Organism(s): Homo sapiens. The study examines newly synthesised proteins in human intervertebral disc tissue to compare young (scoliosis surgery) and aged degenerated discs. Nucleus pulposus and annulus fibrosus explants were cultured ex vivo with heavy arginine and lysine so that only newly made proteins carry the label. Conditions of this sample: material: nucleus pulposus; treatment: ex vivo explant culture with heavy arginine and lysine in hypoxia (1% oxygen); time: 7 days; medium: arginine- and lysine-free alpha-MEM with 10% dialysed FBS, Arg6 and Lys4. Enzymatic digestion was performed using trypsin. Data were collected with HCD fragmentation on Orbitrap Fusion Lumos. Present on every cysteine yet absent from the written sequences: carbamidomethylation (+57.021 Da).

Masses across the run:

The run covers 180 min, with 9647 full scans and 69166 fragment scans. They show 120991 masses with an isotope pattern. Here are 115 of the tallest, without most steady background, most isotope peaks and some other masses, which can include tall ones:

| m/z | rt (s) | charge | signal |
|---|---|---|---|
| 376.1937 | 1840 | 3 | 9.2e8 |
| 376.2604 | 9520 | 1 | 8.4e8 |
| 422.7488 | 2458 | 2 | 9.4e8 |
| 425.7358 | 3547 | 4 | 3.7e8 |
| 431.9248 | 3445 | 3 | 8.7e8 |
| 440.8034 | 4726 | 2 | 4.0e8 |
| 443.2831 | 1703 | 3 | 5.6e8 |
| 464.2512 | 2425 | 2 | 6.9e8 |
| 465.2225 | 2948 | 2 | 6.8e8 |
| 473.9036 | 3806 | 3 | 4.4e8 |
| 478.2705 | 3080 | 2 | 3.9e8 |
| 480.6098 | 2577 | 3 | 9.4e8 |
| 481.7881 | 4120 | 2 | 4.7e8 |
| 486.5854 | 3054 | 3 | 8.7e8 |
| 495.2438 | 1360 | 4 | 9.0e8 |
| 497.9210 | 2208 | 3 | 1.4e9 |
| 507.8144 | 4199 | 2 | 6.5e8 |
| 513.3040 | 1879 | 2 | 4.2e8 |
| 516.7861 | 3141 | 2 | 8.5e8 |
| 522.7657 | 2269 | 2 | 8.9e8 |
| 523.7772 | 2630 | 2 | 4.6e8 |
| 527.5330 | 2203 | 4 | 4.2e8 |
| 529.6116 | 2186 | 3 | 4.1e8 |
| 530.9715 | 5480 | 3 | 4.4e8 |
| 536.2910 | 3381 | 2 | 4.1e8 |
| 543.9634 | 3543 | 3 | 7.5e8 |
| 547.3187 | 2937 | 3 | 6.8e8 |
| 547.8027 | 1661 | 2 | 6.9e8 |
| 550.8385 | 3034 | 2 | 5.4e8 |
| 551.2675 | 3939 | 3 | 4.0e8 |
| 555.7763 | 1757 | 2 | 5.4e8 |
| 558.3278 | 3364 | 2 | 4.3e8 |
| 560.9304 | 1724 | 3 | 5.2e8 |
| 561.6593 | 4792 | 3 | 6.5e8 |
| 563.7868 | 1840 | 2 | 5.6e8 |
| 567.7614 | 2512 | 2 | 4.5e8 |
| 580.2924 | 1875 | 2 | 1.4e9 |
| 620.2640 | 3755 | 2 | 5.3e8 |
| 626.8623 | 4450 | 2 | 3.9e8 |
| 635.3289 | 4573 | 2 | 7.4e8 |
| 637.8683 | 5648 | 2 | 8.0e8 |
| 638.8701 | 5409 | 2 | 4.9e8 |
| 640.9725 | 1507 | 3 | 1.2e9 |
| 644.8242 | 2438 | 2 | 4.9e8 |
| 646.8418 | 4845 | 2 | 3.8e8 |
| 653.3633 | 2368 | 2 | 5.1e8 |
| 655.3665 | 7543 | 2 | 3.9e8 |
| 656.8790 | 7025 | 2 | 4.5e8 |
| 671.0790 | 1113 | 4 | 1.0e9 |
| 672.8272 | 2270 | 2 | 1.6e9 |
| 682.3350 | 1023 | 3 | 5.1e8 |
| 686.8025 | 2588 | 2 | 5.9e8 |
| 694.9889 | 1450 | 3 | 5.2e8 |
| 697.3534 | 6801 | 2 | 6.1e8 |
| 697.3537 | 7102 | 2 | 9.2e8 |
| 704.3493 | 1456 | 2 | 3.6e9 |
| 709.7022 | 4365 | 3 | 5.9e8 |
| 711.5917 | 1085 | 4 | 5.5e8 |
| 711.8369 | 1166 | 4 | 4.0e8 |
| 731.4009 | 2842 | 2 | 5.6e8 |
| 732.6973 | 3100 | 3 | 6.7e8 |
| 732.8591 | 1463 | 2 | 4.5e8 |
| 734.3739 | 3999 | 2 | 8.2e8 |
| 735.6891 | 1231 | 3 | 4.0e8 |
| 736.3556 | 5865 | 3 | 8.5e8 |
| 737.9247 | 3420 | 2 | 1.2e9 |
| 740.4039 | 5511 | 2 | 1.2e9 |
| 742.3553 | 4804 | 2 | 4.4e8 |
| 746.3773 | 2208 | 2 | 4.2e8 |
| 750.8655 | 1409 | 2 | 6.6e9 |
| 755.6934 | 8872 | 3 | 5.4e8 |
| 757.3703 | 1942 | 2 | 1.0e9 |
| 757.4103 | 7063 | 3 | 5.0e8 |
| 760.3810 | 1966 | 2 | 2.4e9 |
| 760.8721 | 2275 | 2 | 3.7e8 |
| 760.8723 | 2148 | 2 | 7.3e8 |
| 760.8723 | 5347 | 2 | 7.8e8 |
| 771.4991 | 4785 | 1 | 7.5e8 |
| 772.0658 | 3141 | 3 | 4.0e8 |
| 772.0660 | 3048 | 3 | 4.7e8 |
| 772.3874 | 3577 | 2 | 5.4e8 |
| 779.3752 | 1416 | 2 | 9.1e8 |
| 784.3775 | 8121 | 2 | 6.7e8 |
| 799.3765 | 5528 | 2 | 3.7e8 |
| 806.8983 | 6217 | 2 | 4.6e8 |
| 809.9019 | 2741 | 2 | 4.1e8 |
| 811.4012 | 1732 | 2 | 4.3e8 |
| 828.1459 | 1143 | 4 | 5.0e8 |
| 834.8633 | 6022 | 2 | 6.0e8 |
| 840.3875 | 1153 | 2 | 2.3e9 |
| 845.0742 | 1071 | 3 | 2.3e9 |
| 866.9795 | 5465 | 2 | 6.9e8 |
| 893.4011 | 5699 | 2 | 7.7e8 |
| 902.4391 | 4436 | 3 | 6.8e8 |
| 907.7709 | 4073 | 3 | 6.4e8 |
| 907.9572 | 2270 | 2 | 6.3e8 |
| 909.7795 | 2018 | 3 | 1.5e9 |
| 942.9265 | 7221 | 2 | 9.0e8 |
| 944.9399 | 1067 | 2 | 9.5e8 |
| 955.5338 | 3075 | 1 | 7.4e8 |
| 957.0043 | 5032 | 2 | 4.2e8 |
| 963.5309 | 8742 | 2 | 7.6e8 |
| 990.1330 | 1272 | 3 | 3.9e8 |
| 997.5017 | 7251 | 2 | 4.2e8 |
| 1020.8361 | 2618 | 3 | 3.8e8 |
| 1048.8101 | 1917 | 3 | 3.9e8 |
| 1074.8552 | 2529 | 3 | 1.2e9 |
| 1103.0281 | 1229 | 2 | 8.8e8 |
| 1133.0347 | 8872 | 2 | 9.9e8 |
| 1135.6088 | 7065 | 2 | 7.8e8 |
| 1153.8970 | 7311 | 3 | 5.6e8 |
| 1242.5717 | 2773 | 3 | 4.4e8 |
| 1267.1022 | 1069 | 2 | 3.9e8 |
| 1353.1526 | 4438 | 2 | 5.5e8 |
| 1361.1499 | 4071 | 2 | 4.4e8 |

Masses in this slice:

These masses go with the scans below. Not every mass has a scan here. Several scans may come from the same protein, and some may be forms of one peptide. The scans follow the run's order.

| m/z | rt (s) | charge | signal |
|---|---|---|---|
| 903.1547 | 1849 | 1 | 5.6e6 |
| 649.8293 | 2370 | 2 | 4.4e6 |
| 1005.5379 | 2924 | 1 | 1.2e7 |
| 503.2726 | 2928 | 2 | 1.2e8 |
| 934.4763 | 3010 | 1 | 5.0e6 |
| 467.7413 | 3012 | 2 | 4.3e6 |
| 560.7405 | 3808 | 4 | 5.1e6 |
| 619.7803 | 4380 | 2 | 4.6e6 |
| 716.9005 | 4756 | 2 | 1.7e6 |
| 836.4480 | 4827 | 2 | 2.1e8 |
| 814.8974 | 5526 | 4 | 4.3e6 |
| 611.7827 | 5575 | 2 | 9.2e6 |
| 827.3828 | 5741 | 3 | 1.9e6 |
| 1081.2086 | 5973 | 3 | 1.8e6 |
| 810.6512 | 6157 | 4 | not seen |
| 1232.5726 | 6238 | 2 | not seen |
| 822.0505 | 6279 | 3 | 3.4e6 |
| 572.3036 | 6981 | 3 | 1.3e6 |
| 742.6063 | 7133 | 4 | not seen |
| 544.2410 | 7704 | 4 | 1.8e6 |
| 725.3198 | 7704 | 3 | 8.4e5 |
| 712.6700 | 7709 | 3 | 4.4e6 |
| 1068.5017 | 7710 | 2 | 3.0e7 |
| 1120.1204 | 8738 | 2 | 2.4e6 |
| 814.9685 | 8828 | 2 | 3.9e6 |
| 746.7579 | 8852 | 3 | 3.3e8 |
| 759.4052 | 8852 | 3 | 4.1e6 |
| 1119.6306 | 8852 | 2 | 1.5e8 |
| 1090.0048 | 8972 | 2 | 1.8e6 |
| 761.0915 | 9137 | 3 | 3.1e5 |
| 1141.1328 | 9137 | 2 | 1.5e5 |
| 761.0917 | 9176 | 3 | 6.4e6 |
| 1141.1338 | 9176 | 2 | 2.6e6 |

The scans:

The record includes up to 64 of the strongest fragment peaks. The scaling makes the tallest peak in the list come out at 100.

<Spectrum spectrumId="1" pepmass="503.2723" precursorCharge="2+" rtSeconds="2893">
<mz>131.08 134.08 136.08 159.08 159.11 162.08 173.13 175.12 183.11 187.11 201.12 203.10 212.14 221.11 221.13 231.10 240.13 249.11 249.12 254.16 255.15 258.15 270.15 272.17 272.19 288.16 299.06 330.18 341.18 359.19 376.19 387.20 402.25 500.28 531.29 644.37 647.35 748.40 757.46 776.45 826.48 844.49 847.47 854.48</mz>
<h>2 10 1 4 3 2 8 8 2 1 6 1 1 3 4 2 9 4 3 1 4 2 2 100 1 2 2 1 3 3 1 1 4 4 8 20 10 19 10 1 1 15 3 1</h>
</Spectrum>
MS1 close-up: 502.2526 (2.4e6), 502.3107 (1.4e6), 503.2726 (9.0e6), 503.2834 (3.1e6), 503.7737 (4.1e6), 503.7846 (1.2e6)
ID: ASVTFLDPR, probability 99%
Matched peaks: a_2 (131.08) | b_2 (159.08) | SV-CO internal (159.11) | VT-CO internal (173.13) | y_1 (175.12) | VT-H2O internal (183.11) | SV internal (187.11) | VT internal (201.12) | TF-CO internal (221.13) | b_3-H2O (240.13) | TF internal (249.12) | y_2-H2O (254.16) | y_2-NH3 (255.15) | b_3 (258.15) | SVT-H2O internal (270.15) | y_2 (272.17) | SVT internal (288.16) | b_4-H2O (341.18) | b_4 (359.19) | FLD internal (376.19) | y_3 (387.20) | y_4 (500.28) | y_5 (647.35) | y_6 (748.40) | y_7 (847.47)

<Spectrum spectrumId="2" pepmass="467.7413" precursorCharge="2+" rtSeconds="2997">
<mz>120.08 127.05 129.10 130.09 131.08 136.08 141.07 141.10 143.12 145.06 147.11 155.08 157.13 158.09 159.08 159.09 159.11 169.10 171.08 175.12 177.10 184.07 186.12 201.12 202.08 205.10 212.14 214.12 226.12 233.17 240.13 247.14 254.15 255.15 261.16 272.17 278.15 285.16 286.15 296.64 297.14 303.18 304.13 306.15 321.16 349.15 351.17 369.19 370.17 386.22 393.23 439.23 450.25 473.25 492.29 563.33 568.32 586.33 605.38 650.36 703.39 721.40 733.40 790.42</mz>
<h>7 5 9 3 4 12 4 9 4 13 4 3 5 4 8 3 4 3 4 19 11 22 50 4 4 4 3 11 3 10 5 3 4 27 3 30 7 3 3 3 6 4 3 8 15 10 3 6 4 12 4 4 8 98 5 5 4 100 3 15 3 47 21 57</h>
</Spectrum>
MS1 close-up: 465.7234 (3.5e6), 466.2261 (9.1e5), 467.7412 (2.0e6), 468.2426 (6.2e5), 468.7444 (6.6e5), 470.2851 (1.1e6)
ID: (carb)-TGFLSNPR, probability 85%; else something unlisted, probability 15%
Matched peaks: Imm-F (120.08) | b_1 (145.06) | y_1-NH3 (158.09) | y_1 (175.12) | GF-CO internal (177.10) | b_2-H2O (184.07) | LS internal (201.12) | b_2 (202.08) | GF internal (205.10) | FL-CO internal (233.17) | y_2-NH3 (255.15) | FL internal (261.16) | y_2 (272.17) | y_5-NH3^2 (285.16) | a_3 (321.16) | b_3 (349.15) | y_3-NH3 (369.19) | y_3 (386.22) | y_4 (473.25) | y_5-H2O (568.32) | y_5 (586.33) | y_6 (733.40) | y_7 (790.42)

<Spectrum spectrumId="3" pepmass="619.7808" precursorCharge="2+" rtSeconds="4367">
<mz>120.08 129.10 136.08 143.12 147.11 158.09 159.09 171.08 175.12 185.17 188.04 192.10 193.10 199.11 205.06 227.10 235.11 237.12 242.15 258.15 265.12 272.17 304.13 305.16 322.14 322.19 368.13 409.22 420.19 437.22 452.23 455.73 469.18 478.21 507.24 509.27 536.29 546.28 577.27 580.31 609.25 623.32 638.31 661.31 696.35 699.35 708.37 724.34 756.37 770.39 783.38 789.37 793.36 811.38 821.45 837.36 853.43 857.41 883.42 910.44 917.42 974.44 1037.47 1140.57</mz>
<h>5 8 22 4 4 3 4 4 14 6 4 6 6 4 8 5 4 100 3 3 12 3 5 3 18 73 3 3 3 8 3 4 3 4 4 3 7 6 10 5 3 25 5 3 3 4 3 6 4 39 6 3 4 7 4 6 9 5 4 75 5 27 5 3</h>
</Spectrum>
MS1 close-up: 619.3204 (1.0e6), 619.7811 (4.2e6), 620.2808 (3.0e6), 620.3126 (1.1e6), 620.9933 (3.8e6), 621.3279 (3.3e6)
ID: TYGM(ox)FSVDFR, probability 99%
Matched peaks: Imm-F (120.08) | Imm-Y (136.08) | y_1-NH3 (158.09) | y_1 (175.12) | GM(ox) internal (205.06) | FS internal (235.11) | a_2 (237.12) | b_2 (265.12) | b_3-H2O (304.13) | y_2-NH3 (305.16) | b_3 (322.14) | y_2 (322.19) | YGM(ox) internal (368.13) | y_3-NH3 (420.19) | y_3 (437.22) | b_4 (469.18) | y_4 (536.29) | y_5 (623.32) | y_6 (770.39) | y_7-CH4SO (853.43) | y_8-CH4SO (910.44) | y_7 (917.42) | y_8 (974.44)
Apparently also in the isolation window: RFGSEFSPELQASFQK (3+, m/z 619.98): y_1 (147.11) | y_4 (509.27) | b_5 (577.27) | y_5 (580.31) | y_6 (708.37) | b_6 (724.34) | b_7 (811.38) | y_7 (821.45) | b_9 (1037.47)

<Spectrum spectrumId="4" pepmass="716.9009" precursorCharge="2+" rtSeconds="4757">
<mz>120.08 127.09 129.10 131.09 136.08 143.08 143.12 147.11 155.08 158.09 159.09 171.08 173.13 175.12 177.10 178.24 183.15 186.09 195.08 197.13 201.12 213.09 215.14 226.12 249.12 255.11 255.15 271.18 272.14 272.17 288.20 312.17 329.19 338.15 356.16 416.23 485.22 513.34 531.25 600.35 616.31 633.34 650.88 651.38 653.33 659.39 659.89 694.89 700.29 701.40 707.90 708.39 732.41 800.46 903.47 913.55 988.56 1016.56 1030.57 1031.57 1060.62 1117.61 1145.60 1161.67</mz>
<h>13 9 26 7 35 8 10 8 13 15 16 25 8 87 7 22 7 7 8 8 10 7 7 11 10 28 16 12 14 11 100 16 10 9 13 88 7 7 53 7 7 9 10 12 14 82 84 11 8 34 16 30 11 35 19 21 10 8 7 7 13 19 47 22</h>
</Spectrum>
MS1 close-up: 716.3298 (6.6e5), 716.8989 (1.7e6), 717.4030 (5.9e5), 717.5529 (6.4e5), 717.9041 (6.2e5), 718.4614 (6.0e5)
ID: DRTFLVGNLEIR, probability 99%
Matched peaks: Imm-F (120.08) | y_1-NH3 (158.09) | y_1 (175.12) | TF internal (249.12) | b_2-NH3 (255.11) | y_2-NH3 (271.18) | b_2 (272.14) | y_2 (288.20) | b_3-NH3 (356.16) | b_5-NH3 (616.31) | b_5 (633.34) | y_11-NH3^2 (650.88) | y_11-NH3^2 M+1 (651.38) | y_11^2 (659.39) | y_11^2 M+1 (659.89) | y_6 (701.40) | prec-H2O^2 (707.90) | prec-NH3^2 (708.39) | b_6 (732.41) | y_7 (800.46) | b_8 (903.47) | y_8 (913.55) | a_9 (988.56) | b_9 (1016.56) | y_9 (1060.62) | a_10 (1117.61) | b_10 (1145.60) | y_10 (1161.67)

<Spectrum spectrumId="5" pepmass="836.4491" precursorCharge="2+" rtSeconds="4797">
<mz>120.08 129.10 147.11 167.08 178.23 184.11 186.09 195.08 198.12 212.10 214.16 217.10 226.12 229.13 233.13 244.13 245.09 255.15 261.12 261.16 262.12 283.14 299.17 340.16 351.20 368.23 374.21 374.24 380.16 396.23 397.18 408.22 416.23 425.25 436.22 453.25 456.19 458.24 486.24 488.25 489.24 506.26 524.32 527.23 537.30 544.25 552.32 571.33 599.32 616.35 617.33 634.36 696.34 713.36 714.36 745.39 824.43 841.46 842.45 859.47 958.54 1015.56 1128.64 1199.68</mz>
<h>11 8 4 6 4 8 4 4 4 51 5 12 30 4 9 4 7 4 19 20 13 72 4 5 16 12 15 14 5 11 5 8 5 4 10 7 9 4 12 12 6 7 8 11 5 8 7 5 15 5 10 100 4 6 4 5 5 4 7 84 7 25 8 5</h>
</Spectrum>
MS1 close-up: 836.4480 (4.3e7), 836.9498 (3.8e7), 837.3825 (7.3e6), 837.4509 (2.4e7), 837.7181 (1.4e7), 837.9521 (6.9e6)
ID: FNPNAIGVPQPYLNK, probability 99%
Matched peaks: Imm-F (120.08) | y_1-H2O (129.10) | y_1 (147.11) | NP-CO internal (184.11) | NA internal (186.09) | PQ-CO internal (198.12) | NP internal (212.10) | PQ internal (226.12) | PY-CO internal (233.13) | y_2-NH3 (244.13) | b_2-NH3 (245.09) | PY internal (261.12) | y_2 (261.16) | b_2 (262.12) | PNA internal (283.14) | NAI internal (299.17) | PYL internal (374.21) | y_3 (374.24) | PNAI internal (396.23) | NPNA internal (397.18) | PNAIG internal (453.25) | b_4-NH3 (456.19) | PQPY internal (486.24) | PYLN internal (488.25) | b_5-NH3 (527.23) | y_4 (537.30) | b_5 (544.25) | PNAIGV internal (552.32) | PQPYL internal (599.32) | y_5-NH3 (617.33) | y_5 (634.36) | PQPYLN internal (713.36) | b_7 (714.36) | y_6-NH3 (745.39) | y_7-NH3 (842.45) | y_7 (859.47) | y_8 (958.54) | y_9 (1015.56) | y_10 (1128.64) | y_11 (1199.68)

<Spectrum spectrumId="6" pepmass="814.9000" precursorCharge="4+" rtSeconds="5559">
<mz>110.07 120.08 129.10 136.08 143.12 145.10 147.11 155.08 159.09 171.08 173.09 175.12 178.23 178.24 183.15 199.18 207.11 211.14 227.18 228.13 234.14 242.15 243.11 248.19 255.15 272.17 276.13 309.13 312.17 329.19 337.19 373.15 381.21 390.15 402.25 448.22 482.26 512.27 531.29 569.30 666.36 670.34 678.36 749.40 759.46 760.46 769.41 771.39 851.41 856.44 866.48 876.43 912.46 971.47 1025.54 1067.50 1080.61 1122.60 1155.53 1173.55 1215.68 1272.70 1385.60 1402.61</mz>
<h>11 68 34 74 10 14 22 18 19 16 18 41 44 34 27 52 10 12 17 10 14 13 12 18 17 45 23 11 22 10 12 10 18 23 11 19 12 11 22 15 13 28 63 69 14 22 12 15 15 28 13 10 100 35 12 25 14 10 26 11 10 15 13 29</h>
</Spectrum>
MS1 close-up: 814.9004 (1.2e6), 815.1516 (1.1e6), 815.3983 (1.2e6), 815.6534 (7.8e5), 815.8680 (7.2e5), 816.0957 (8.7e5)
ID: TAFQISM(ox)AKPRPNSAEESN(deam)GPIYAFENLR as its M+1 isotope, probability 70%; else TAFQISM(ox)AKPRPN(deam)SAEESNGPIYAFENLR as its M+1 isotope, probability 20%
Matched peaks, assuming the first: Imm-F (120.08) | Imm-Y (136.08) | a_2 (145.10) | b_2-H2O (155.08) | b_2 (173.09) | y_1 (175.12) | y_3 (402.25) | b_4 (448.22) | y_4 (531.29) | y_5 (678.36) | y_6 (749.40) | y_7 (912.46) | y_8 (1025.54) | b_20^2 (1067.50) | y_9 (1122.60)

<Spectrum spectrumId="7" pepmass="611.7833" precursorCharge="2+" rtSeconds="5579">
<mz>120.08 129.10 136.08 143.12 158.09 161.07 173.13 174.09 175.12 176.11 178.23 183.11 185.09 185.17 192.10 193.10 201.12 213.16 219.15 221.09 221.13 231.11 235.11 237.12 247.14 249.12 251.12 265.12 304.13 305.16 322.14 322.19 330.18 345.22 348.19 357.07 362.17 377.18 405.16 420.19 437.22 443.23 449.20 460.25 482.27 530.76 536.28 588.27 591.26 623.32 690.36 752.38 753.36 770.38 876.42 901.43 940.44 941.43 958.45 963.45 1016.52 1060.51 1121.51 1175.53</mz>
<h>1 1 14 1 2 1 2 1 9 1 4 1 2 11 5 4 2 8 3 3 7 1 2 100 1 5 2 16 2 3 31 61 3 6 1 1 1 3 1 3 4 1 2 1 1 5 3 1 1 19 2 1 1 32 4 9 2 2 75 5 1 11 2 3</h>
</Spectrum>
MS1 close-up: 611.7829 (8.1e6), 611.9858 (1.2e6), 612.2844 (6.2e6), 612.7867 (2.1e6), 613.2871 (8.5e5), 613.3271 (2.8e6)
Compared with scan 3, this peptide measures about 15.99 Da lighter. The peaks in common include that scan's b_2, b_3, y_1, y_2, y_3, y_4, y_5 and y_6. Moved by the same mass: scan 3's y_7 to 901.43, y_8 to 958.45.
ID: TYGMFSVDFR, probability 99%
Matched peaks: Imm-F (120.08) | Imm-Y (136.08) | y_1-NH3 (158.09) | y_1 (175.12) | YG-CO internal (193.10) | YG internal (221.09) | FS internal (235.11) | a_2 (237.12) | b_2 (265.12) | b_3-H2O (304.13) | y_2-NH3 (305.16) | b_3 (322.14) | y_2 (322.19) | VDF internal (362.17) | y_6-NH3^2 (377.18) | y_3-NH3 (420.19) | y_3 (437.22) | FSVD internal (449.20) | y_4 (536.28) | y_5 (623.32) | y_6-H2O (752.38) | y_6-NH3 (753.36) | y_6 (770.38) | y_7 (901.43) | y_8-H2O (940.44) | y_8 (958.45) | y_9 (1121.51)

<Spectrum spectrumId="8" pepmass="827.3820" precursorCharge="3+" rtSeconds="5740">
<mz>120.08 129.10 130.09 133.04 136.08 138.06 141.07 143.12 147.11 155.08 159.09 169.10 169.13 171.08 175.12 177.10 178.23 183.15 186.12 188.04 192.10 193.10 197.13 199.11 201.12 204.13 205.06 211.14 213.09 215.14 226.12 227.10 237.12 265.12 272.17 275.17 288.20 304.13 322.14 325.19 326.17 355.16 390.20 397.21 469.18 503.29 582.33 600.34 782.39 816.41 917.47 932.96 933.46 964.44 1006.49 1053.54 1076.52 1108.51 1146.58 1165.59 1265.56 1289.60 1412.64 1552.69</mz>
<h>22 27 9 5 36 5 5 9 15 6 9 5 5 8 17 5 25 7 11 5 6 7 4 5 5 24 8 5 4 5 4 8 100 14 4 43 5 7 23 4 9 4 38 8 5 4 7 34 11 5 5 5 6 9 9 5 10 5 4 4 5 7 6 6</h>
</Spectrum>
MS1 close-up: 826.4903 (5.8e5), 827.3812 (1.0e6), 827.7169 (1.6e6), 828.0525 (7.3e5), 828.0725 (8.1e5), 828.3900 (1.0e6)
Compared with scan 3, the neutral mass is about 1241.58 Da heavier. The peaks in common include that scan's b_2, b_3 and b_4.
ID: TYGM(ox)FSVDFRDEVTSEPLN(deam)AGK, probability 99%
Matched peaks: Imm-F (120.08) | y_1-H2O (129.10) | y_1-NH3 (130.09) | Imm-Y (136.08) | y_1 (147.11) | PL-CO internal (183.15) | y_2-H2O (186.12) | EP-CO internal (199.11) | VT internal (201.12) | y_2 (204.13) | GM(ox) internal (205.06) | PL internal (211.14) | EP internal (227.10) | a_2 (237.12) | b_2 (265.12) | y_3 (275.17) | b_3-H2O (304.13) | b_3 (322.14) | PLN(deam) internal (326.17) | y_4 (390.20) | PLN(deam)A internal (397.21) | b_4 (469.18) | y_5 (503.29) | y_6 (600.34) | y_14^2 (782.39) | y_8 (816.41) | y_9 (917.47) | y_17^2 (932.96) | y_17^2 M+1 (933.46) | y_18^2 (1006.49) | y_20-CH4SO^2 (1076.52) | y_20^2 (1108.51)

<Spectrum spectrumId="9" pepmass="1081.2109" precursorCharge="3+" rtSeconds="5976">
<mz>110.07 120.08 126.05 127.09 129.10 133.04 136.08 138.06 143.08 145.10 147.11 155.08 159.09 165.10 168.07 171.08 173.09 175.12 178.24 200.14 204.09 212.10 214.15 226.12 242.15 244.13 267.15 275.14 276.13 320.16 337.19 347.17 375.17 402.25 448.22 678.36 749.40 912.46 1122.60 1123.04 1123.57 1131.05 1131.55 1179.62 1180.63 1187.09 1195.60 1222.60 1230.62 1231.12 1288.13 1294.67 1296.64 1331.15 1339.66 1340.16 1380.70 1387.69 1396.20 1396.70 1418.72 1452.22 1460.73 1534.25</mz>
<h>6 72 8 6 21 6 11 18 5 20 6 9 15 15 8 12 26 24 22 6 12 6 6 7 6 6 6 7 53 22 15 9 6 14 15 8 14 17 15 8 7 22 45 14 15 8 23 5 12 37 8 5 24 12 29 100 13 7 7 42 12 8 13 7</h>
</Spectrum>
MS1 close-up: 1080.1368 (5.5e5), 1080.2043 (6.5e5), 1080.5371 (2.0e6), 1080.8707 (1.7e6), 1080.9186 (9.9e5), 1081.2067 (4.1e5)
ID: TAFQISMAKPRPNSAEESN(deam)GPIYAFENLR as its M+2 isotope, probability 55%; else TAFQISMAKPRPN(deam)SAEESNGPIYAFENLR as its M+2 isotope, probability 25%; else TAFQISMAKPRPNSAEESNGPIYAFENLR as its M+3 isotope, probability 5%
Deamidation and a 13C precursor both add about 1 Da.
Matched peaks, assuming the first: Imm-F (120.08) | Imm-Y (136.08) | a_2 (145.10) | b_2-H2O (155.08) | b_2 (173.09) | y_1 (175.12) | AK internal (200.14) | PN internal (212.10) | QI-CO internal (214.15) | QI internal (242.15) | FQ internal (276.13) | b_3 (320.16) | AFQ internal (347.17) | y_3 (402.25) | b_4 (448.22) | y_5 (678.36) | y_6 (749.40) | y_7 (912.46) | y_9 (1122.60) | y_20-NH3^2 (1123.04) | y_20^2 (1131.55) | y_10 (1179.62) | y_10 M+1 (1180.63) | y_21-NH3^2 (1187.09) | y_21^2 (1195.60) | y_22-NH3^2 (1222.60) | y_22^2 (1231.12) | y_23-NH3^2 (1288.13) | y_11 (1294.67) | y_23^2 (1296.64) | y_24-H2O^2 (1331.15) | y_24^2 (1340.16) | y_25-H2O^2 (1387.69) | y_25^2 (1396.70) | y_26-NH3^2 (1452.22) | y_26^2 (1460.73) | y_27^2 (1534.25)

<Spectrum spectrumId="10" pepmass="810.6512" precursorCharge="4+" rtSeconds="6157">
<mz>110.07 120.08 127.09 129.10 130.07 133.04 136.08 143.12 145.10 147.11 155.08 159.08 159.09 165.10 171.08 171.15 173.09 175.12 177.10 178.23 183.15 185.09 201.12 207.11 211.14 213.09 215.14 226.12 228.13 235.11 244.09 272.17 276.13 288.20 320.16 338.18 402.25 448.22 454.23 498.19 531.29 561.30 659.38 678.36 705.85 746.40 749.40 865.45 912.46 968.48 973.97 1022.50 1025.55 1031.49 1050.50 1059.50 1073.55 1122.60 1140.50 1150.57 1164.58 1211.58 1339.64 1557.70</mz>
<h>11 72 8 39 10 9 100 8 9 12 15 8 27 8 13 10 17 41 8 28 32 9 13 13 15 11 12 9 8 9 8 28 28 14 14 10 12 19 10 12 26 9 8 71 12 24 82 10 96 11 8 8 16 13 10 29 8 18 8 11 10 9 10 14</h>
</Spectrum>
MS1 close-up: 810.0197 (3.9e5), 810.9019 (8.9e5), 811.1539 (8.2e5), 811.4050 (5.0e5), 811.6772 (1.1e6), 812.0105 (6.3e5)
ID: TAFQISMAKPRPNSAEESN(deam)GPIYAFENLR, probability 55%; else TAFQISMAKPRPN(deam)SAEESNGPIYAFENLR, probability 15%; else something unlisted, probability 30%
Positional isomers that this scan does not fully resolve.
Matched peaks, assuming the first: Imm-F (120.08) | Imm-Y (136.08) | a_2 (145.10) | b_2-H2O (155.08) | SA internal (159.08) | b_2 (173.09) | y_1 (175.12) | PI-CO internal (183.15) | IS internal (201.12) | YA-CO internal (207.11) | PI internal (211.14) | NL internal (228.13) | YA internal (235.11) | EN internal (244.09) | FQ internal (276.13) | y_2 (288.20) | b_3 (320.16) | y_3 (402.25) | b_4 (448.22) | y_4 (531.29) | b_5 (561.30) | y_5 (678.36) | y_6 (749.40) | b_16^2 (865.45) | y_7 (912.46) | b_28^3 (1022.50) | y_8 (1025.55) | b_20-H2O^2 (1050.50) | b_20^2 (1059.50) | y_9 (1122.60) | b_22^2 (1164.58)

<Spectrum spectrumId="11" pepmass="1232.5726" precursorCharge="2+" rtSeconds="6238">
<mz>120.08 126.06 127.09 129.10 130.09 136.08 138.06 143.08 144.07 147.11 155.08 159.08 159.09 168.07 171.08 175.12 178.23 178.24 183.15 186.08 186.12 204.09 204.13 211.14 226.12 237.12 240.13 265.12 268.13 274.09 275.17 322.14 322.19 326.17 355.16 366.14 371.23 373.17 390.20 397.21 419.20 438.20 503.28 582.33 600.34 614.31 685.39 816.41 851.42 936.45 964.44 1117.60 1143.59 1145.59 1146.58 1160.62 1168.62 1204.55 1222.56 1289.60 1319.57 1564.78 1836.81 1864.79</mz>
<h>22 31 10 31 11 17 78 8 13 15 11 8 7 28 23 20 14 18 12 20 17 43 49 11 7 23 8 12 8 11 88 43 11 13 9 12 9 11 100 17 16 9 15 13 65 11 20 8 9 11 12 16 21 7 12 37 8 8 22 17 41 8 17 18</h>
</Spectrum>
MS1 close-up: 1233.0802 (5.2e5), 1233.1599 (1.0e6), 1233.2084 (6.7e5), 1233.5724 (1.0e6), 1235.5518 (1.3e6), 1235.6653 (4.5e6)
Relative to scan 8, this peptide measures about 15.99 Da lighter. Recurring here: scan 8's b_3, y_1, y_2, y_3, y_4, y_5, y_6 and y_8.
ID: TYGMFSVDFRDEVTSEPLN(deam)AGK, probability 98%
Matched peaks: Imm-F (120.08) | y_1-H2O (129.10) | y_1-NH3 (130.09) | Imm-Y (136.08) | y_1 (147.11) | PL-CO internal (183.15) | y_2-H2O (186.12) | y_2 (204.13) | PL internal (211.14) | a_2 (237.12) | b_2 (265.12) | y_3 (275.17) | b_3 (322.14) | PLN(deam) internal (326.17) | y_4-NH3 (373.17) | y_4 (390.20) | PLN(deam)A internal (397.21) | DFR internal (419.20) | y_5 (503.28) | y_6 (600.34) | y_8 (816.41) | b_10 (1204.55) | b_11 (1319.57) | a_16 (1836.81) | b_16 (1864.79)

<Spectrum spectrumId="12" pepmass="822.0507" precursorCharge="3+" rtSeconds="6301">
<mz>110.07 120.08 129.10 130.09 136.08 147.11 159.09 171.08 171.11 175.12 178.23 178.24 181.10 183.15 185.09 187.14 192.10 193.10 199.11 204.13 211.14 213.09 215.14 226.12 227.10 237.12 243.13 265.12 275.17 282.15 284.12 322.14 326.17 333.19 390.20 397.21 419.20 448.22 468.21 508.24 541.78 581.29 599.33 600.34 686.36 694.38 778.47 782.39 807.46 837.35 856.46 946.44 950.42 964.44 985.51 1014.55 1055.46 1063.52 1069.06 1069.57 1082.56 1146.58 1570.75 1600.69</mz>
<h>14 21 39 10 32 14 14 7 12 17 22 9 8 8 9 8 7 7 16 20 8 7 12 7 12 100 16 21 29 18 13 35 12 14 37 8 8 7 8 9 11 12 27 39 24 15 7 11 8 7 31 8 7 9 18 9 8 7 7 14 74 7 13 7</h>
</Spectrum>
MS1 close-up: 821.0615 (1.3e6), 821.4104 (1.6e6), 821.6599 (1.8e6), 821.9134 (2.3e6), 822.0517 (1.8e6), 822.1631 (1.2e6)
Same neutral mass as scan 11, at another charge. Recurring here: scan 11's b_2, b_3, y_1, y_2, y_3, y_4 and y_6.
ID: TYGMFSVDFRDEVTSEPLN(deam)AGK, probability 90%
Matched peaks: Imm-F (120.08) | y_1-H2O (129.10) | y_1-NH3 (130.09) | Imm-Y (136.08) | y_1 (147.11) | y_2 (204.13) | a_2 (237.12) | b_2 (265.12) | y_3 (275.17) | b_3 (322.14) | PLN(deam) internal (326.17) | y_4 (390.20) | PLN(deam)A internal (397.21) | DFR internal (419.20) | y_6 (600.34) | y_14^2 (782.39)

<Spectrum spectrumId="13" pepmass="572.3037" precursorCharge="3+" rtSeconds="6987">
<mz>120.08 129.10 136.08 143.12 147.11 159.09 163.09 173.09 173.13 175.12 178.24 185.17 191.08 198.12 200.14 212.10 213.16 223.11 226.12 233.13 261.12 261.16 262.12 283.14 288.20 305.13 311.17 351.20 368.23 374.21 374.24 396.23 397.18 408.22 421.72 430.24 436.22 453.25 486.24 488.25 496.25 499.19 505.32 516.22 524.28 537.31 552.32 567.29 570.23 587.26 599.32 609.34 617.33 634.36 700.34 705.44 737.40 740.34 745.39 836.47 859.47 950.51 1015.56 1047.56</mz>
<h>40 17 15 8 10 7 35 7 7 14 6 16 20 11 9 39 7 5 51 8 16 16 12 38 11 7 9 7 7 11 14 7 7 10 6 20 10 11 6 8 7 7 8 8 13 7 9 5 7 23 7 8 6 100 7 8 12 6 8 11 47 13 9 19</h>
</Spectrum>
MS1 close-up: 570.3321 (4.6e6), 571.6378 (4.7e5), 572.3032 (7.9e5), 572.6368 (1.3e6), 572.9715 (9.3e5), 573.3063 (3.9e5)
Compared with scan 5, this peptide measures about 43.01 Da heavier. Shared peaks include scan 5's y_1, y_2, y_3, y_4, y_5, y_7 and y_9. Moved by the same mass: scan 5's b_2 to 305.13, b_5 to 587.26.
ID: (carb)-FNPNAIGVPQPYLNK, probability 85%; else something unlisted, probability 15%
Matched peaks: Imm-F (120.08) | y_1-H2O (129.10) | Imm-Y (136.08) | y_1 (147.11) | a_1 (163.09) | b_1 (191.08) | PQ-CO internal (198.12) | NP internal (212.10) | PQ internal (226.12) | PY-CO internal (233.13) | PY internal (261.12) | y_2 (261.16) | PNA internal (283.14) | b_2 (305.13) | PYL internal (374.21) | y_3 (374.24) | PNAI internal (396.23) | NPNA internal (397.18) | y_7-NH3^2 (421.72) | y_7^2 (430.24) | PNAIG internal (453.25) | PQPY internal (486.24) | PYLN internal (488.25) | b_4-NH3 (499.19) | b_4 (516.22) | y_4 (537.31) | PNAIGV internal (552.32) | b_5-NH3 (570.23) | b_5 (587.26) | PQPYL internal (599.32) | y_5-NH3 (617.33) | y_5 (634.36) | b_7-NH3 (740.34) | y_6-NH3 (745.39) | y_7 (859.47) | y_9 (1015.56)

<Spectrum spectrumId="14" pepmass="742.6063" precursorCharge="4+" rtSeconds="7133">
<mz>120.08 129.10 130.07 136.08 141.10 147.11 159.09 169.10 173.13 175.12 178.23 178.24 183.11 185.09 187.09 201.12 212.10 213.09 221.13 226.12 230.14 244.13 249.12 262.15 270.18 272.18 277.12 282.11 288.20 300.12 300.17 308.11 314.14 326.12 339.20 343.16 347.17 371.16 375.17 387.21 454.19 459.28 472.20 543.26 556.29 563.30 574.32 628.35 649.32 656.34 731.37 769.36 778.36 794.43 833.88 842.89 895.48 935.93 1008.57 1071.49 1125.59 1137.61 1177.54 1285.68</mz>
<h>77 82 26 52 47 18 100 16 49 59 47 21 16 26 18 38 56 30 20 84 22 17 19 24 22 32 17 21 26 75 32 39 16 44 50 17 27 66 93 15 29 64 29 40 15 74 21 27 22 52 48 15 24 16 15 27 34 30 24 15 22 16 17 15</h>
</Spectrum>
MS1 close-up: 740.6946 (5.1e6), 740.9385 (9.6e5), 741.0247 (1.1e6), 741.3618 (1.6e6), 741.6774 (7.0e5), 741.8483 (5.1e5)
ID: LWSLNPDTGLWEEEGDFKFEN(deam)QRR, probability 85%; else something unlisted, probability 15%
Matched peaks: Imm-F (120.08) | Imm-W (159.09) | y_1 (175.12) | y_3^2 (230.14) | a_2 (272.18) | b_2 (300.17) | PDT internal (314.14) | PDTG internal (371.16) | b_3 (387.21) | y_3 (459.28) | y_4-H2O (556.29) | y_8^2 (563.30) | y_10^2 (649.32) | y_12-H2O^2 (769.36) | y_12^2 (778.36) | y_13-H2O^2 (833.88) | y_13^2 (842.89) | y_14^2 (935.93) | y_17^2 (1071.49) | y_8 (1125.59) | y_19^2 (1177.54)

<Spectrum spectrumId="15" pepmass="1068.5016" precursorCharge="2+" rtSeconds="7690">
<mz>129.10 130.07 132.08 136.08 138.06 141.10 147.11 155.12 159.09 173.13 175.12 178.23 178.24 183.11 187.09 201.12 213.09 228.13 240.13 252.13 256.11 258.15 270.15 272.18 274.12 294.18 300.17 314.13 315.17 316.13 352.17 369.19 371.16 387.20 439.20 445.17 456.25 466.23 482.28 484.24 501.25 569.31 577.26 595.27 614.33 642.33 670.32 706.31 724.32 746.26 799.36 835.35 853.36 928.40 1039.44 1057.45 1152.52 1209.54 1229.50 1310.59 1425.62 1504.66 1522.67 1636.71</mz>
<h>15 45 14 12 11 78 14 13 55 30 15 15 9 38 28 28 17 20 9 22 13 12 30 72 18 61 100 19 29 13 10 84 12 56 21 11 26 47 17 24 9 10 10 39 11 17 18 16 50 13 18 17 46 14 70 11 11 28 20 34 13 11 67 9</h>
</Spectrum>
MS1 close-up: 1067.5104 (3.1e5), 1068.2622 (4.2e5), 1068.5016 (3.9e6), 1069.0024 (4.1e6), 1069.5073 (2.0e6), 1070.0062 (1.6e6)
Relative to scan 14, the neutral mass is about 831.41 Da lighter. Recurring here: that scan's b_2 and b_3. Shifted by that mass: that scan's y_8 to 294.18 (y_2 here).
ID: LWSLNPDTGLWEEEGDFK, probability 99%
Matched peaks: y_1-H2O (129.10) | y_1 (147.11) | Imm-W (159.09) | SL-CO internal (173.13) | SL-H2O internal (183.11) | SL internal (201.12) | PD internal (213.09) | LN internal (228.13) | WS-H2O internal (256.11) | a_2 (272.18) | WS internal (274.12) | y_2 (294.18) | b_2 (300.17) | PDT internal (314.13) | SLN internal (315.17) | WE internal (316.13) | b_3-H2O (369.19) | PDTG internal (371.16) | b_3 (387.20) | WEE internal (445.17) | y_4 (466.23) | b_4-H2O (482.28) | PDTGL internal (484.24) | WSLN internal (501.25) | y_5-H2O (577.26) | y_5 (595.27) | b_5 (614.33) | PDTGLW internal (670.32) | y_6-H2O (706.31) | y_6 (724.32) | y_7-H2O (835.35) | y_7 (853.36) | y_8 (1039.44) | y_9 (1152.52) | y_10 (1209.54) | y_11 (1310.59) | y_12 (1425.62) | y_13-H2O (1504.66) | y_13 (1522.67) | y_14 (1636.71)

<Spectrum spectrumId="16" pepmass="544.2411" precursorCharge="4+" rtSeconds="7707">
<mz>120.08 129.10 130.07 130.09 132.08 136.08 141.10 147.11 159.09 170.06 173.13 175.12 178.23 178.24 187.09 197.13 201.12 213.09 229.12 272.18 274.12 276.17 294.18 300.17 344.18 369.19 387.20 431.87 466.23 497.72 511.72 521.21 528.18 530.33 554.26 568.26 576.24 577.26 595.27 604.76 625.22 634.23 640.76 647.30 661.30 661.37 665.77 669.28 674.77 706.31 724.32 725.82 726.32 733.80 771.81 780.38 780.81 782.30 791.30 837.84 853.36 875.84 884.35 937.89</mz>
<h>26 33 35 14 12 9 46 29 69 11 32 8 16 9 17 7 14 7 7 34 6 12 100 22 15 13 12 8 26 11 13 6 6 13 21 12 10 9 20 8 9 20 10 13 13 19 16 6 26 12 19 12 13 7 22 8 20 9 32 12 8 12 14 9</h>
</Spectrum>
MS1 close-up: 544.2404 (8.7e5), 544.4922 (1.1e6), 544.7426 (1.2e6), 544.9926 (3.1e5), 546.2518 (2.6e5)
Compared with scan 15, this peptide measures about 37.95 Da heavier. The peaks in common include scan 15's b_2, b_3, y_1, y_2, y_4, y_5, y_6 and y_7.
ID: LWSLNPDTGLWEEEGDFK with a calcium ion in place of two protons (+37.947 Da); the site is not settled, probability 90%
Matched peaks: Imm-F (120.08) | y_1-H2O (129.10) | y_1-NH3 (130.09) | y_1 (147.11) | Imm-W (159.09) | SL-CO internal (173.13) | SL internal (201.12) | a_2 (272.18) | WS internal (274.12) | y_2-H2O (276.17) | y_2 (294.18) | b_2 (300.17) | b_3-H2O (369.19) | b_3 (387.20) | y_4 (466.23) | y_5-H2O (577.26) | y_5 (595.27) | y_6-H2O (706.31) | y_6 (724.32) | y_13-H2O^2 (771.81) | y_13^2 (780.81) | y_14^2 (837.84) | y_7 (853.36) | y_16^2 (937.89)

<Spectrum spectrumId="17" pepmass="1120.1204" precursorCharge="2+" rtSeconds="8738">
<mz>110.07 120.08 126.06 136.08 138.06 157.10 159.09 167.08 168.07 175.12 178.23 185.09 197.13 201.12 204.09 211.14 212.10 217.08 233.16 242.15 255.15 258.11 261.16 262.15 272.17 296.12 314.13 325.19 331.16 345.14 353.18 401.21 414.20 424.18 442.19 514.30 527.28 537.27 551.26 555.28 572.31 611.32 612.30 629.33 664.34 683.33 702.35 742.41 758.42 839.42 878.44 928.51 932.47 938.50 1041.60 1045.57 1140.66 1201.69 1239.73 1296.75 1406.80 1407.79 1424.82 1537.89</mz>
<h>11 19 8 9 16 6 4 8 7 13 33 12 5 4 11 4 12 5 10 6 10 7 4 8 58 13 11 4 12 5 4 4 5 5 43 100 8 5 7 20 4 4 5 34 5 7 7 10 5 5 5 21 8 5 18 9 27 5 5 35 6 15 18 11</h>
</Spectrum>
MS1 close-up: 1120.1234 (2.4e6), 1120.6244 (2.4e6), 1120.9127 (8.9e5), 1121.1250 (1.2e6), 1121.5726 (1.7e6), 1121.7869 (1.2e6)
ID: FLPSEQIQGVVISVIN(deam)LEPR, probability 99%
Matched peaks: Imm-F (120.08) | GV internal (157.10) | PS-H2O internal (167.08) | y_1 (175.12) | PS internal (185.09) | IS internal (201.12) | LP internal (211.14) | SE internal (217.08) | a_2 (233.16) | QI internal (242.15) | y_2-NH3 (255.15) | EQ internal (258.11) | b_2 (261.16) | y_2 (272.17) | PSE-H2O internal (296.12) | PSE internal (314.13) | SEQ internal (345.14) | y_3 (401.21) | PSEQ internal (442.19) | y_4 (514.30) | PSEQI internal (555.28) | y_5-H2O (611.32) | y_5-NH3 (612.30) | y_5 (629.33) | PSEQIQ internal (683.33) | b_6 (702.35) | y_6 (742.41) | y_8 (928.51) | y_9 (1041.60) | y_10 (1140.66) | y_11 (1239.73) | y_12 (1296.75) | y_13-H2O (1406.80) | y_13-NH3 (1407.79) | y_13 (1424.82) | y_14 (1537.89)

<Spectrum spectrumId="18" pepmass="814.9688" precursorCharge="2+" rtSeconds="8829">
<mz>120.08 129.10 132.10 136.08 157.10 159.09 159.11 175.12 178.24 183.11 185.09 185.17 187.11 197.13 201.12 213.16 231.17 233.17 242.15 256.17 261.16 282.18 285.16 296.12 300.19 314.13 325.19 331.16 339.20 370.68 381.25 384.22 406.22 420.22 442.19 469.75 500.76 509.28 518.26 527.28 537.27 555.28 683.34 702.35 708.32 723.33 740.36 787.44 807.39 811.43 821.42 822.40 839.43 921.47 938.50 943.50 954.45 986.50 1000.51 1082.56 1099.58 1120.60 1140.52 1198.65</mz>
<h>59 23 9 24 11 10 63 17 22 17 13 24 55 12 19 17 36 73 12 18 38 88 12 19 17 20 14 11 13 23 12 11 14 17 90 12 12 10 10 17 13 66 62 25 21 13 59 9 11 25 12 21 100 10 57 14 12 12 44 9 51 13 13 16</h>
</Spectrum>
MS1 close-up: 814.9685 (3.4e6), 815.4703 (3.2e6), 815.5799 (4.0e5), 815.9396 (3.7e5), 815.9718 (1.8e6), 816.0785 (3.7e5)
ID: FLPSEQIQGVVISVI, probability 99%
Matched peaks: Imm-F (120.08) | y_1 (132.10) | y_2-H2O (213.16) | y_2 (231.17) | a_2 (233.17) | GVV internal (256.17) | b_2 (261.16) | QGV internal (285.16) | PSE-H2O internal (296.12) | y_3-H2O (300.19) | PSE internal (314.13) | QGVV internal (384.22) | PSEQ internal (442.19) | PSEQI internal (555.28) | PSEQIQ internal (683.34) | b_6 (702.35) | b_9 (1000.51) | b_10 (1099.58) | b_11 (1198.65)

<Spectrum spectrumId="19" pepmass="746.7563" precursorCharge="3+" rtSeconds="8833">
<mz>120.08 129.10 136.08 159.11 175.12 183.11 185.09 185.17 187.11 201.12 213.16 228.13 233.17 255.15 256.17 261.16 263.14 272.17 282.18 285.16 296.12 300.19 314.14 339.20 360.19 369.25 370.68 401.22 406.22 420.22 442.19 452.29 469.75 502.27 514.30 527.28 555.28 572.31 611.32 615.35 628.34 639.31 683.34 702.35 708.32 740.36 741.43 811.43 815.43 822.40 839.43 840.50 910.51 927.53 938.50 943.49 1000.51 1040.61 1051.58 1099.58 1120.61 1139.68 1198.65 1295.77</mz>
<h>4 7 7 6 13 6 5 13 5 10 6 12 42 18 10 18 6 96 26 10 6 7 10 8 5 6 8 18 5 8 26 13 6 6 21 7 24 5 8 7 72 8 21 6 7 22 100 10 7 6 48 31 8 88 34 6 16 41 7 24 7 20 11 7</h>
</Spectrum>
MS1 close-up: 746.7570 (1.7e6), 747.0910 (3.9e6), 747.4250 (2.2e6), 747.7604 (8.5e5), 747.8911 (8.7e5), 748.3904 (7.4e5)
Relative to scan 17, this peptide measures about 0.98 Da lighter. Shared peaks include scan 17's b_2, b_6, y_1, y_2, y_3 and y_4. Shifted by that mass: scan 17's y_5 to 628.34, y_6 to 741.43, y_8 to 927.53, y_9 to 1040.61, y_10 to 1139.68.
ID: FLPSEQIQGVVISVINLEPR, probability 99%
Matched peaks: Imm-F (120.08) | SV-CO internal (159.11) | y_1 (175.12) | IS-H2O internal (183.11) | PS internal (185.09) | VI-CO internal (185.17) | SV internal (187.11) | IS internal (201.12) | VI internal (213.16) | IN internal (228.13) | a_2 (233.17) | y_2-NH3 (255.15) | GVV internal (256.17) | b_2 (261.16) | y_2 (272.17) | VIS-H2O internal (282.18) | QGV internal (285.16) | PSE-H2O internal (296.12) | VIS internal (300.19) | PSE internal (314.14) | GVVI internal (369.25) | y_3 (401.22) | PSEQ internal (442.19) | y_4 (514.30) | PSEQI internal (555.28) | y_5-NH3 (611.32) | y_5 (628.34) | PSEQIQ internal (683.34) | b_6 (702.35) | y_6 (741.43) | b_7 (815.43) | y_7 (840.50) | y_8-NH3 (910.51) | y_8 (927.53) | b_8 (943.49) | b_9 (1000.51) | y_9 (1040.61) | b_10 (1099.58) | y_10 (1139.68) | b_11 (1198.65) | y_12 (1295.77)

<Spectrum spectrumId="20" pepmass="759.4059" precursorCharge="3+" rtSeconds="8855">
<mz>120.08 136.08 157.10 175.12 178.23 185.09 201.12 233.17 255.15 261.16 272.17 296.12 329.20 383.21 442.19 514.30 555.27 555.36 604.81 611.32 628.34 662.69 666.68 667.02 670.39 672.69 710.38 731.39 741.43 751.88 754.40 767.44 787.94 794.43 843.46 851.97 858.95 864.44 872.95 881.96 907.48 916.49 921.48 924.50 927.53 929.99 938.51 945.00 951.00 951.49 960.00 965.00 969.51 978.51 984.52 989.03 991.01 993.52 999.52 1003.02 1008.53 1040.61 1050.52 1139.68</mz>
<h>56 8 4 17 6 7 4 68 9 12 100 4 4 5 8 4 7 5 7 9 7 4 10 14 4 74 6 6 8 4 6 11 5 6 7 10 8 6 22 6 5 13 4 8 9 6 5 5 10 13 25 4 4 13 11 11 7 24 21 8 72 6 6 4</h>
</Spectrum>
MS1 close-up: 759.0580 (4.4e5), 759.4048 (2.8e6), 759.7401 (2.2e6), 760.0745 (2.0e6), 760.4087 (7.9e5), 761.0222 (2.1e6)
ID: no reliable match

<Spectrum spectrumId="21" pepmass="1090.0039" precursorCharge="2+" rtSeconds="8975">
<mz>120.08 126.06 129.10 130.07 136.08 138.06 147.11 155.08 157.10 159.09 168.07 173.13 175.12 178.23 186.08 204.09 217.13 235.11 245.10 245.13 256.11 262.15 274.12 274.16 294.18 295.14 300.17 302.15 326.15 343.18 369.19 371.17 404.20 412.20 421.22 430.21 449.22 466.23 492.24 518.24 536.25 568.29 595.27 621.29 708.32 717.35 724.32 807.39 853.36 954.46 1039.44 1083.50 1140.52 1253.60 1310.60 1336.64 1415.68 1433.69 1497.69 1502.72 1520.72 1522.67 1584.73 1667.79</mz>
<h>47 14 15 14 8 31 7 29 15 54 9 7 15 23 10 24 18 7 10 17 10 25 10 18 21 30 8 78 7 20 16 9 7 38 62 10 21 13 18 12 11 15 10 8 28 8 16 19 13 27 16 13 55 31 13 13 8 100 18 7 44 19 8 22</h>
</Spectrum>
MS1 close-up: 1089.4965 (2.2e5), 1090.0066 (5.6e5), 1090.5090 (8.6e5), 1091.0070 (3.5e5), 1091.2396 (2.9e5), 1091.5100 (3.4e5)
Relative to scan 15, this peptide measures about 43.00 Da heavier. Shared peaks include scan 15's y_2, y_4, y_5, y_6, y_7, y_8, y_11 and y_13. Shifted by that mass: that scan's b_2 to 343.18, b_3 to 430.21.
ID: (carb)-LWSLNPDTGLWEEEGDFK, probability 85%; else something unlisted, probability 15%
Matched peaks: Imm-F (120.08) | a_1 (129.10) | y_1 (147.11) | b_1 (157.10) | Imm-W (159.09) | y_2 (294.18) | b_2 (343.18) | b_3-H2O (412.20) | b_3 (430.21) | y_4 (466.23) | y_5 (595.27) | y_6 (724.32) | y_7 (853.36) | y_8 (1039.44) | y_11 (1310.60) | y_13 (1522.67) | b_13 (1584.73)

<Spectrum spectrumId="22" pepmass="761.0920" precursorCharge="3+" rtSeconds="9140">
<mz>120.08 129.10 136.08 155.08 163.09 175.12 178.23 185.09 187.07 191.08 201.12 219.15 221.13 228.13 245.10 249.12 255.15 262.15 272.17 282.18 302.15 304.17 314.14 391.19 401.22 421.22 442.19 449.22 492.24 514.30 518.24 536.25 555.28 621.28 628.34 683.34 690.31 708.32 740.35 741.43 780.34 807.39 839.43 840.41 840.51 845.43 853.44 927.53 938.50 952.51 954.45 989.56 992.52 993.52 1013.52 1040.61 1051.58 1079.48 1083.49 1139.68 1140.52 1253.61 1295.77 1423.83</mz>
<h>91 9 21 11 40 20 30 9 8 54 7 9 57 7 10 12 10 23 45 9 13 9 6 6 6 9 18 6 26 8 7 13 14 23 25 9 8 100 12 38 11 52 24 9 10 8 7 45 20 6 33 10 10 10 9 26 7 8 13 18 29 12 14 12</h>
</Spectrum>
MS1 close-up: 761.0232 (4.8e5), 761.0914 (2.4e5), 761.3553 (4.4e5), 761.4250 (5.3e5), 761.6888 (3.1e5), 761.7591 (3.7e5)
Against scan 19, this peptide measures about 43.01 Da heavier. Recurring here: that scan's y_2, y_4, y_5, y_6, y_8, y_9, y_10 and y_12. Moved by the same mass: that scan's b_2 to 304.17.
ID: (carb)-FLPSEQIQGVVISVINLEPR, probability 90%
Matched peaks: Imm-F (120.08) | a_1 (163.09) | y_1 (175.12) | b_1 (191.08) | y_2-NH3 (255.15) | y_2 (272.17) | b_2 (304.17) | PSE internal (314.14) | b_3 (401.22) | PSEQ internal (442.19) | y_4 (514.30) | PSEQI internal (555.28) | y_5 (628.34) | PSEQIQ internal (683.34) | y_6 (741.43) | y_8 (927.53) | y_18^2 (989.56) | y_9 (1040.61) | y_10 (1139.68) | y_12 (1295.77) | y_13 (1423.83)

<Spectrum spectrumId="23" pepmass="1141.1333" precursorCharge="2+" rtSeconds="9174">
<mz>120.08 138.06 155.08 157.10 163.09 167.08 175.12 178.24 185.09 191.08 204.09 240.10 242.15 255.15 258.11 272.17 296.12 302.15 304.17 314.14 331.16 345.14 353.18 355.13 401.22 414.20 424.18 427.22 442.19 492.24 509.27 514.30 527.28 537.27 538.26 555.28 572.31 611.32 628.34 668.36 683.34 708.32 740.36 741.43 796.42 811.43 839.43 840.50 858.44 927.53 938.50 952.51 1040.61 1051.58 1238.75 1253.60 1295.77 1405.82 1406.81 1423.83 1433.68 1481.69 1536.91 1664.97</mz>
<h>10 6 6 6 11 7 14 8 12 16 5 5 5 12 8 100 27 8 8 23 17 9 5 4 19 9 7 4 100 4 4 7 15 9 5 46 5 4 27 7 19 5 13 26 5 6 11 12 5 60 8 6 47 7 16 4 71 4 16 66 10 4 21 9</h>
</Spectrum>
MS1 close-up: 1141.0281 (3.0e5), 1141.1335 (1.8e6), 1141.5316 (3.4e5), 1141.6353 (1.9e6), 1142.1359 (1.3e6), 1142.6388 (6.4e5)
The same neutral mass as scan 22, at another charge. The peaks in common include scan 22's y_2, y_4, y_5, y_6, y_8, y_9, y_12 and y_13.
ID: (carb)-FLPSEQIQGVVISVINLEPR, probability 90%
Matched peaks: Imm-F (120.08) | GV internal (157.10) | a_1 (163.09) | PS-H2O internal (167.08) | y_1 (175.12) | PS internal (185.09) | b_1 (191.08) | EQ-H2O internal (240.10) | QI internal (242.15) | y_2-NH3 (255.15) | EQ internal (258.11) | y_2 (272.17) | PSE-H2O internal (296.12) | b_2 (304.17) | PSE internal (314.14) | SEQ internal (345.14) | b_3 (401.22) | LPSE internal (427.22) | PSEQ internal (442.19) | y_4 (514.30) | PSEQI internal (555.28) | y_5-NH3 (611.32) | y_5 (628.34) | PSEQIQ internal (683.34) | y_6 (741.43) | y_7 (840.50) | b_7 (858.44) | y_8 (927.53) | y_9 (1040.61) | y_11 (1238.75) | y_12 (1295.77) | y_13-H2O (1405.82) | y_13-NH3 (1406.81) | y_13 (1423.83) | y_14 (1536.91) | y_15 (1664.97)

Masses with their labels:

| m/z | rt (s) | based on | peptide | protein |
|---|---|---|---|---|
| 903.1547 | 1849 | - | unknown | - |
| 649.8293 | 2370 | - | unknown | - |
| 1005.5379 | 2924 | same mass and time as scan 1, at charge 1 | ASVTFLDPR | CILP |
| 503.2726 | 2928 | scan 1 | ASVTFLDPR | CILP |
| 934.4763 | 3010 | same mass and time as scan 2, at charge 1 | (carb)-TGFLSNPR | CILP |
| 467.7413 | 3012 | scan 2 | (carb)-TGFLSNPR | CILP |
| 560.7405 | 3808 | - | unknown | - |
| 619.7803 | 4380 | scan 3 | TYGM(ox)FSVDFR | CILP |
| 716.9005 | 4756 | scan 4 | DRTFLVGNLEIR | CILP |
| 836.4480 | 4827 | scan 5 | FNPNAIGVPQPYLNK | CILP |
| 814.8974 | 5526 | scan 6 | TAFQISM(ox)AKPRPNSAEESN(deam)GPIYAFENLR as its M+1 isotope (uncertain) | CILP |
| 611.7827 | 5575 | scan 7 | TYGMFSVDFR | CILP |
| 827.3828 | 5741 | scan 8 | TYGM(ox)FSVDFRDEVTSEPLN(deam)AGK | CILP |
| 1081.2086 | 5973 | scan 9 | TAFQISMAKPRPNSAEESN(deam)GPIYAFENLR as its M+2 isotope (uncertain) | CILP |
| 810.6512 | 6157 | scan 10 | TAFQISMAKPRPNSAEESN(deam)GPIYAFENLR (uncertain) | CILP, if the peptide is right |
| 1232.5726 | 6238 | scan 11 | TYGMFSVDFRDEVTSEPLN(deam)AGK | CILP |
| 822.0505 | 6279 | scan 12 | TYGMFSVDFRDEVTSEPLN(deam)AGK | CILP |
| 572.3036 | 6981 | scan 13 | (carb)-FNPNAIGVPQPYLNK | CILP |
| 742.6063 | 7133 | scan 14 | LWSLNPDTGLWEEEGDFKFEN(deam)QRR | CILP |
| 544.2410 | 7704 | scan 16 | LWSLNPDTGLWEEEGDFK with a calcium ion in place of two protons (+37.947 Da) (unlocalised) | CILP |
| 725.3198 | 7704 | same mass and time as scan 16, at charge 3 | LWSLNPDTGLWEEEGDFK with a calcium ion in place of two protons (+37.947 Da); the site is not settled | CILP |
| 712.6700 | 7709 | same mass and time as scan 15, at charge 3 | LWSLNPDTGLWEEEGDFK | CILP |
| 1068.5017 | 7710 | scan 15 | LWSLNPDTGLWEEEGDFK | CILP |
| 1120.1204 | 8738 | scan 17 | FLPSEQIQGVVISVIN(deam)LEPR | CILP |
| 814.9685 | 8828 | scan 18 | FLPSEQIQGVVISVI | CILP |
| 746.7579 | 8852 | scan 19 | FLPSEQIQGVVISVINLEPR | CILP |
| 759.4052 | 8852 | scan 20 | unknown | - |
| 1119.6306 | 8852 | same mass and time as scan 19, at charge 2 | FLPSEQIQGVVISVINLEPR | CILP |
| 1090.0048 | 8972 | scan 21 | (carb)-LWSLNPDTGLWEEEGDFK | CILP |
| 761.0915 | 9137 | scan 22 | (carb)-FLPSEQIQGVVISVINLEPR | CILP |
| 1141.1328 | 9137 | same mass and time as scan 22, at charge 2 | (carb)-FLPSEQIQGVVISVINLEPR | CILP |
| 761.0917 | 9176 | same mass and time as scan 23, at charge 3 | (carb)-FLPSEQIQGVVISVINLEPR | CILP |
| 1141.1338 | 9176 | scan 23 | (carb)-FLPSEQIQGVVISVINLEPR | CILP |

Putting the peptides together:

- Scans 1, 2, 3, 4, 5, 6, 7, 8, 9, 11, 12, 13, 14, 15, 16, 17, 18, 19, 21, 22 and 23: 11 peptides of Cartilage intermediate layer protein 1 (CILP, O75339). These scans cover residues 622-630, 656-677, 698-721, 726-737, 764-791, 842-856 and 872-900 of its 1184 residues. Scan 10 may belong here too.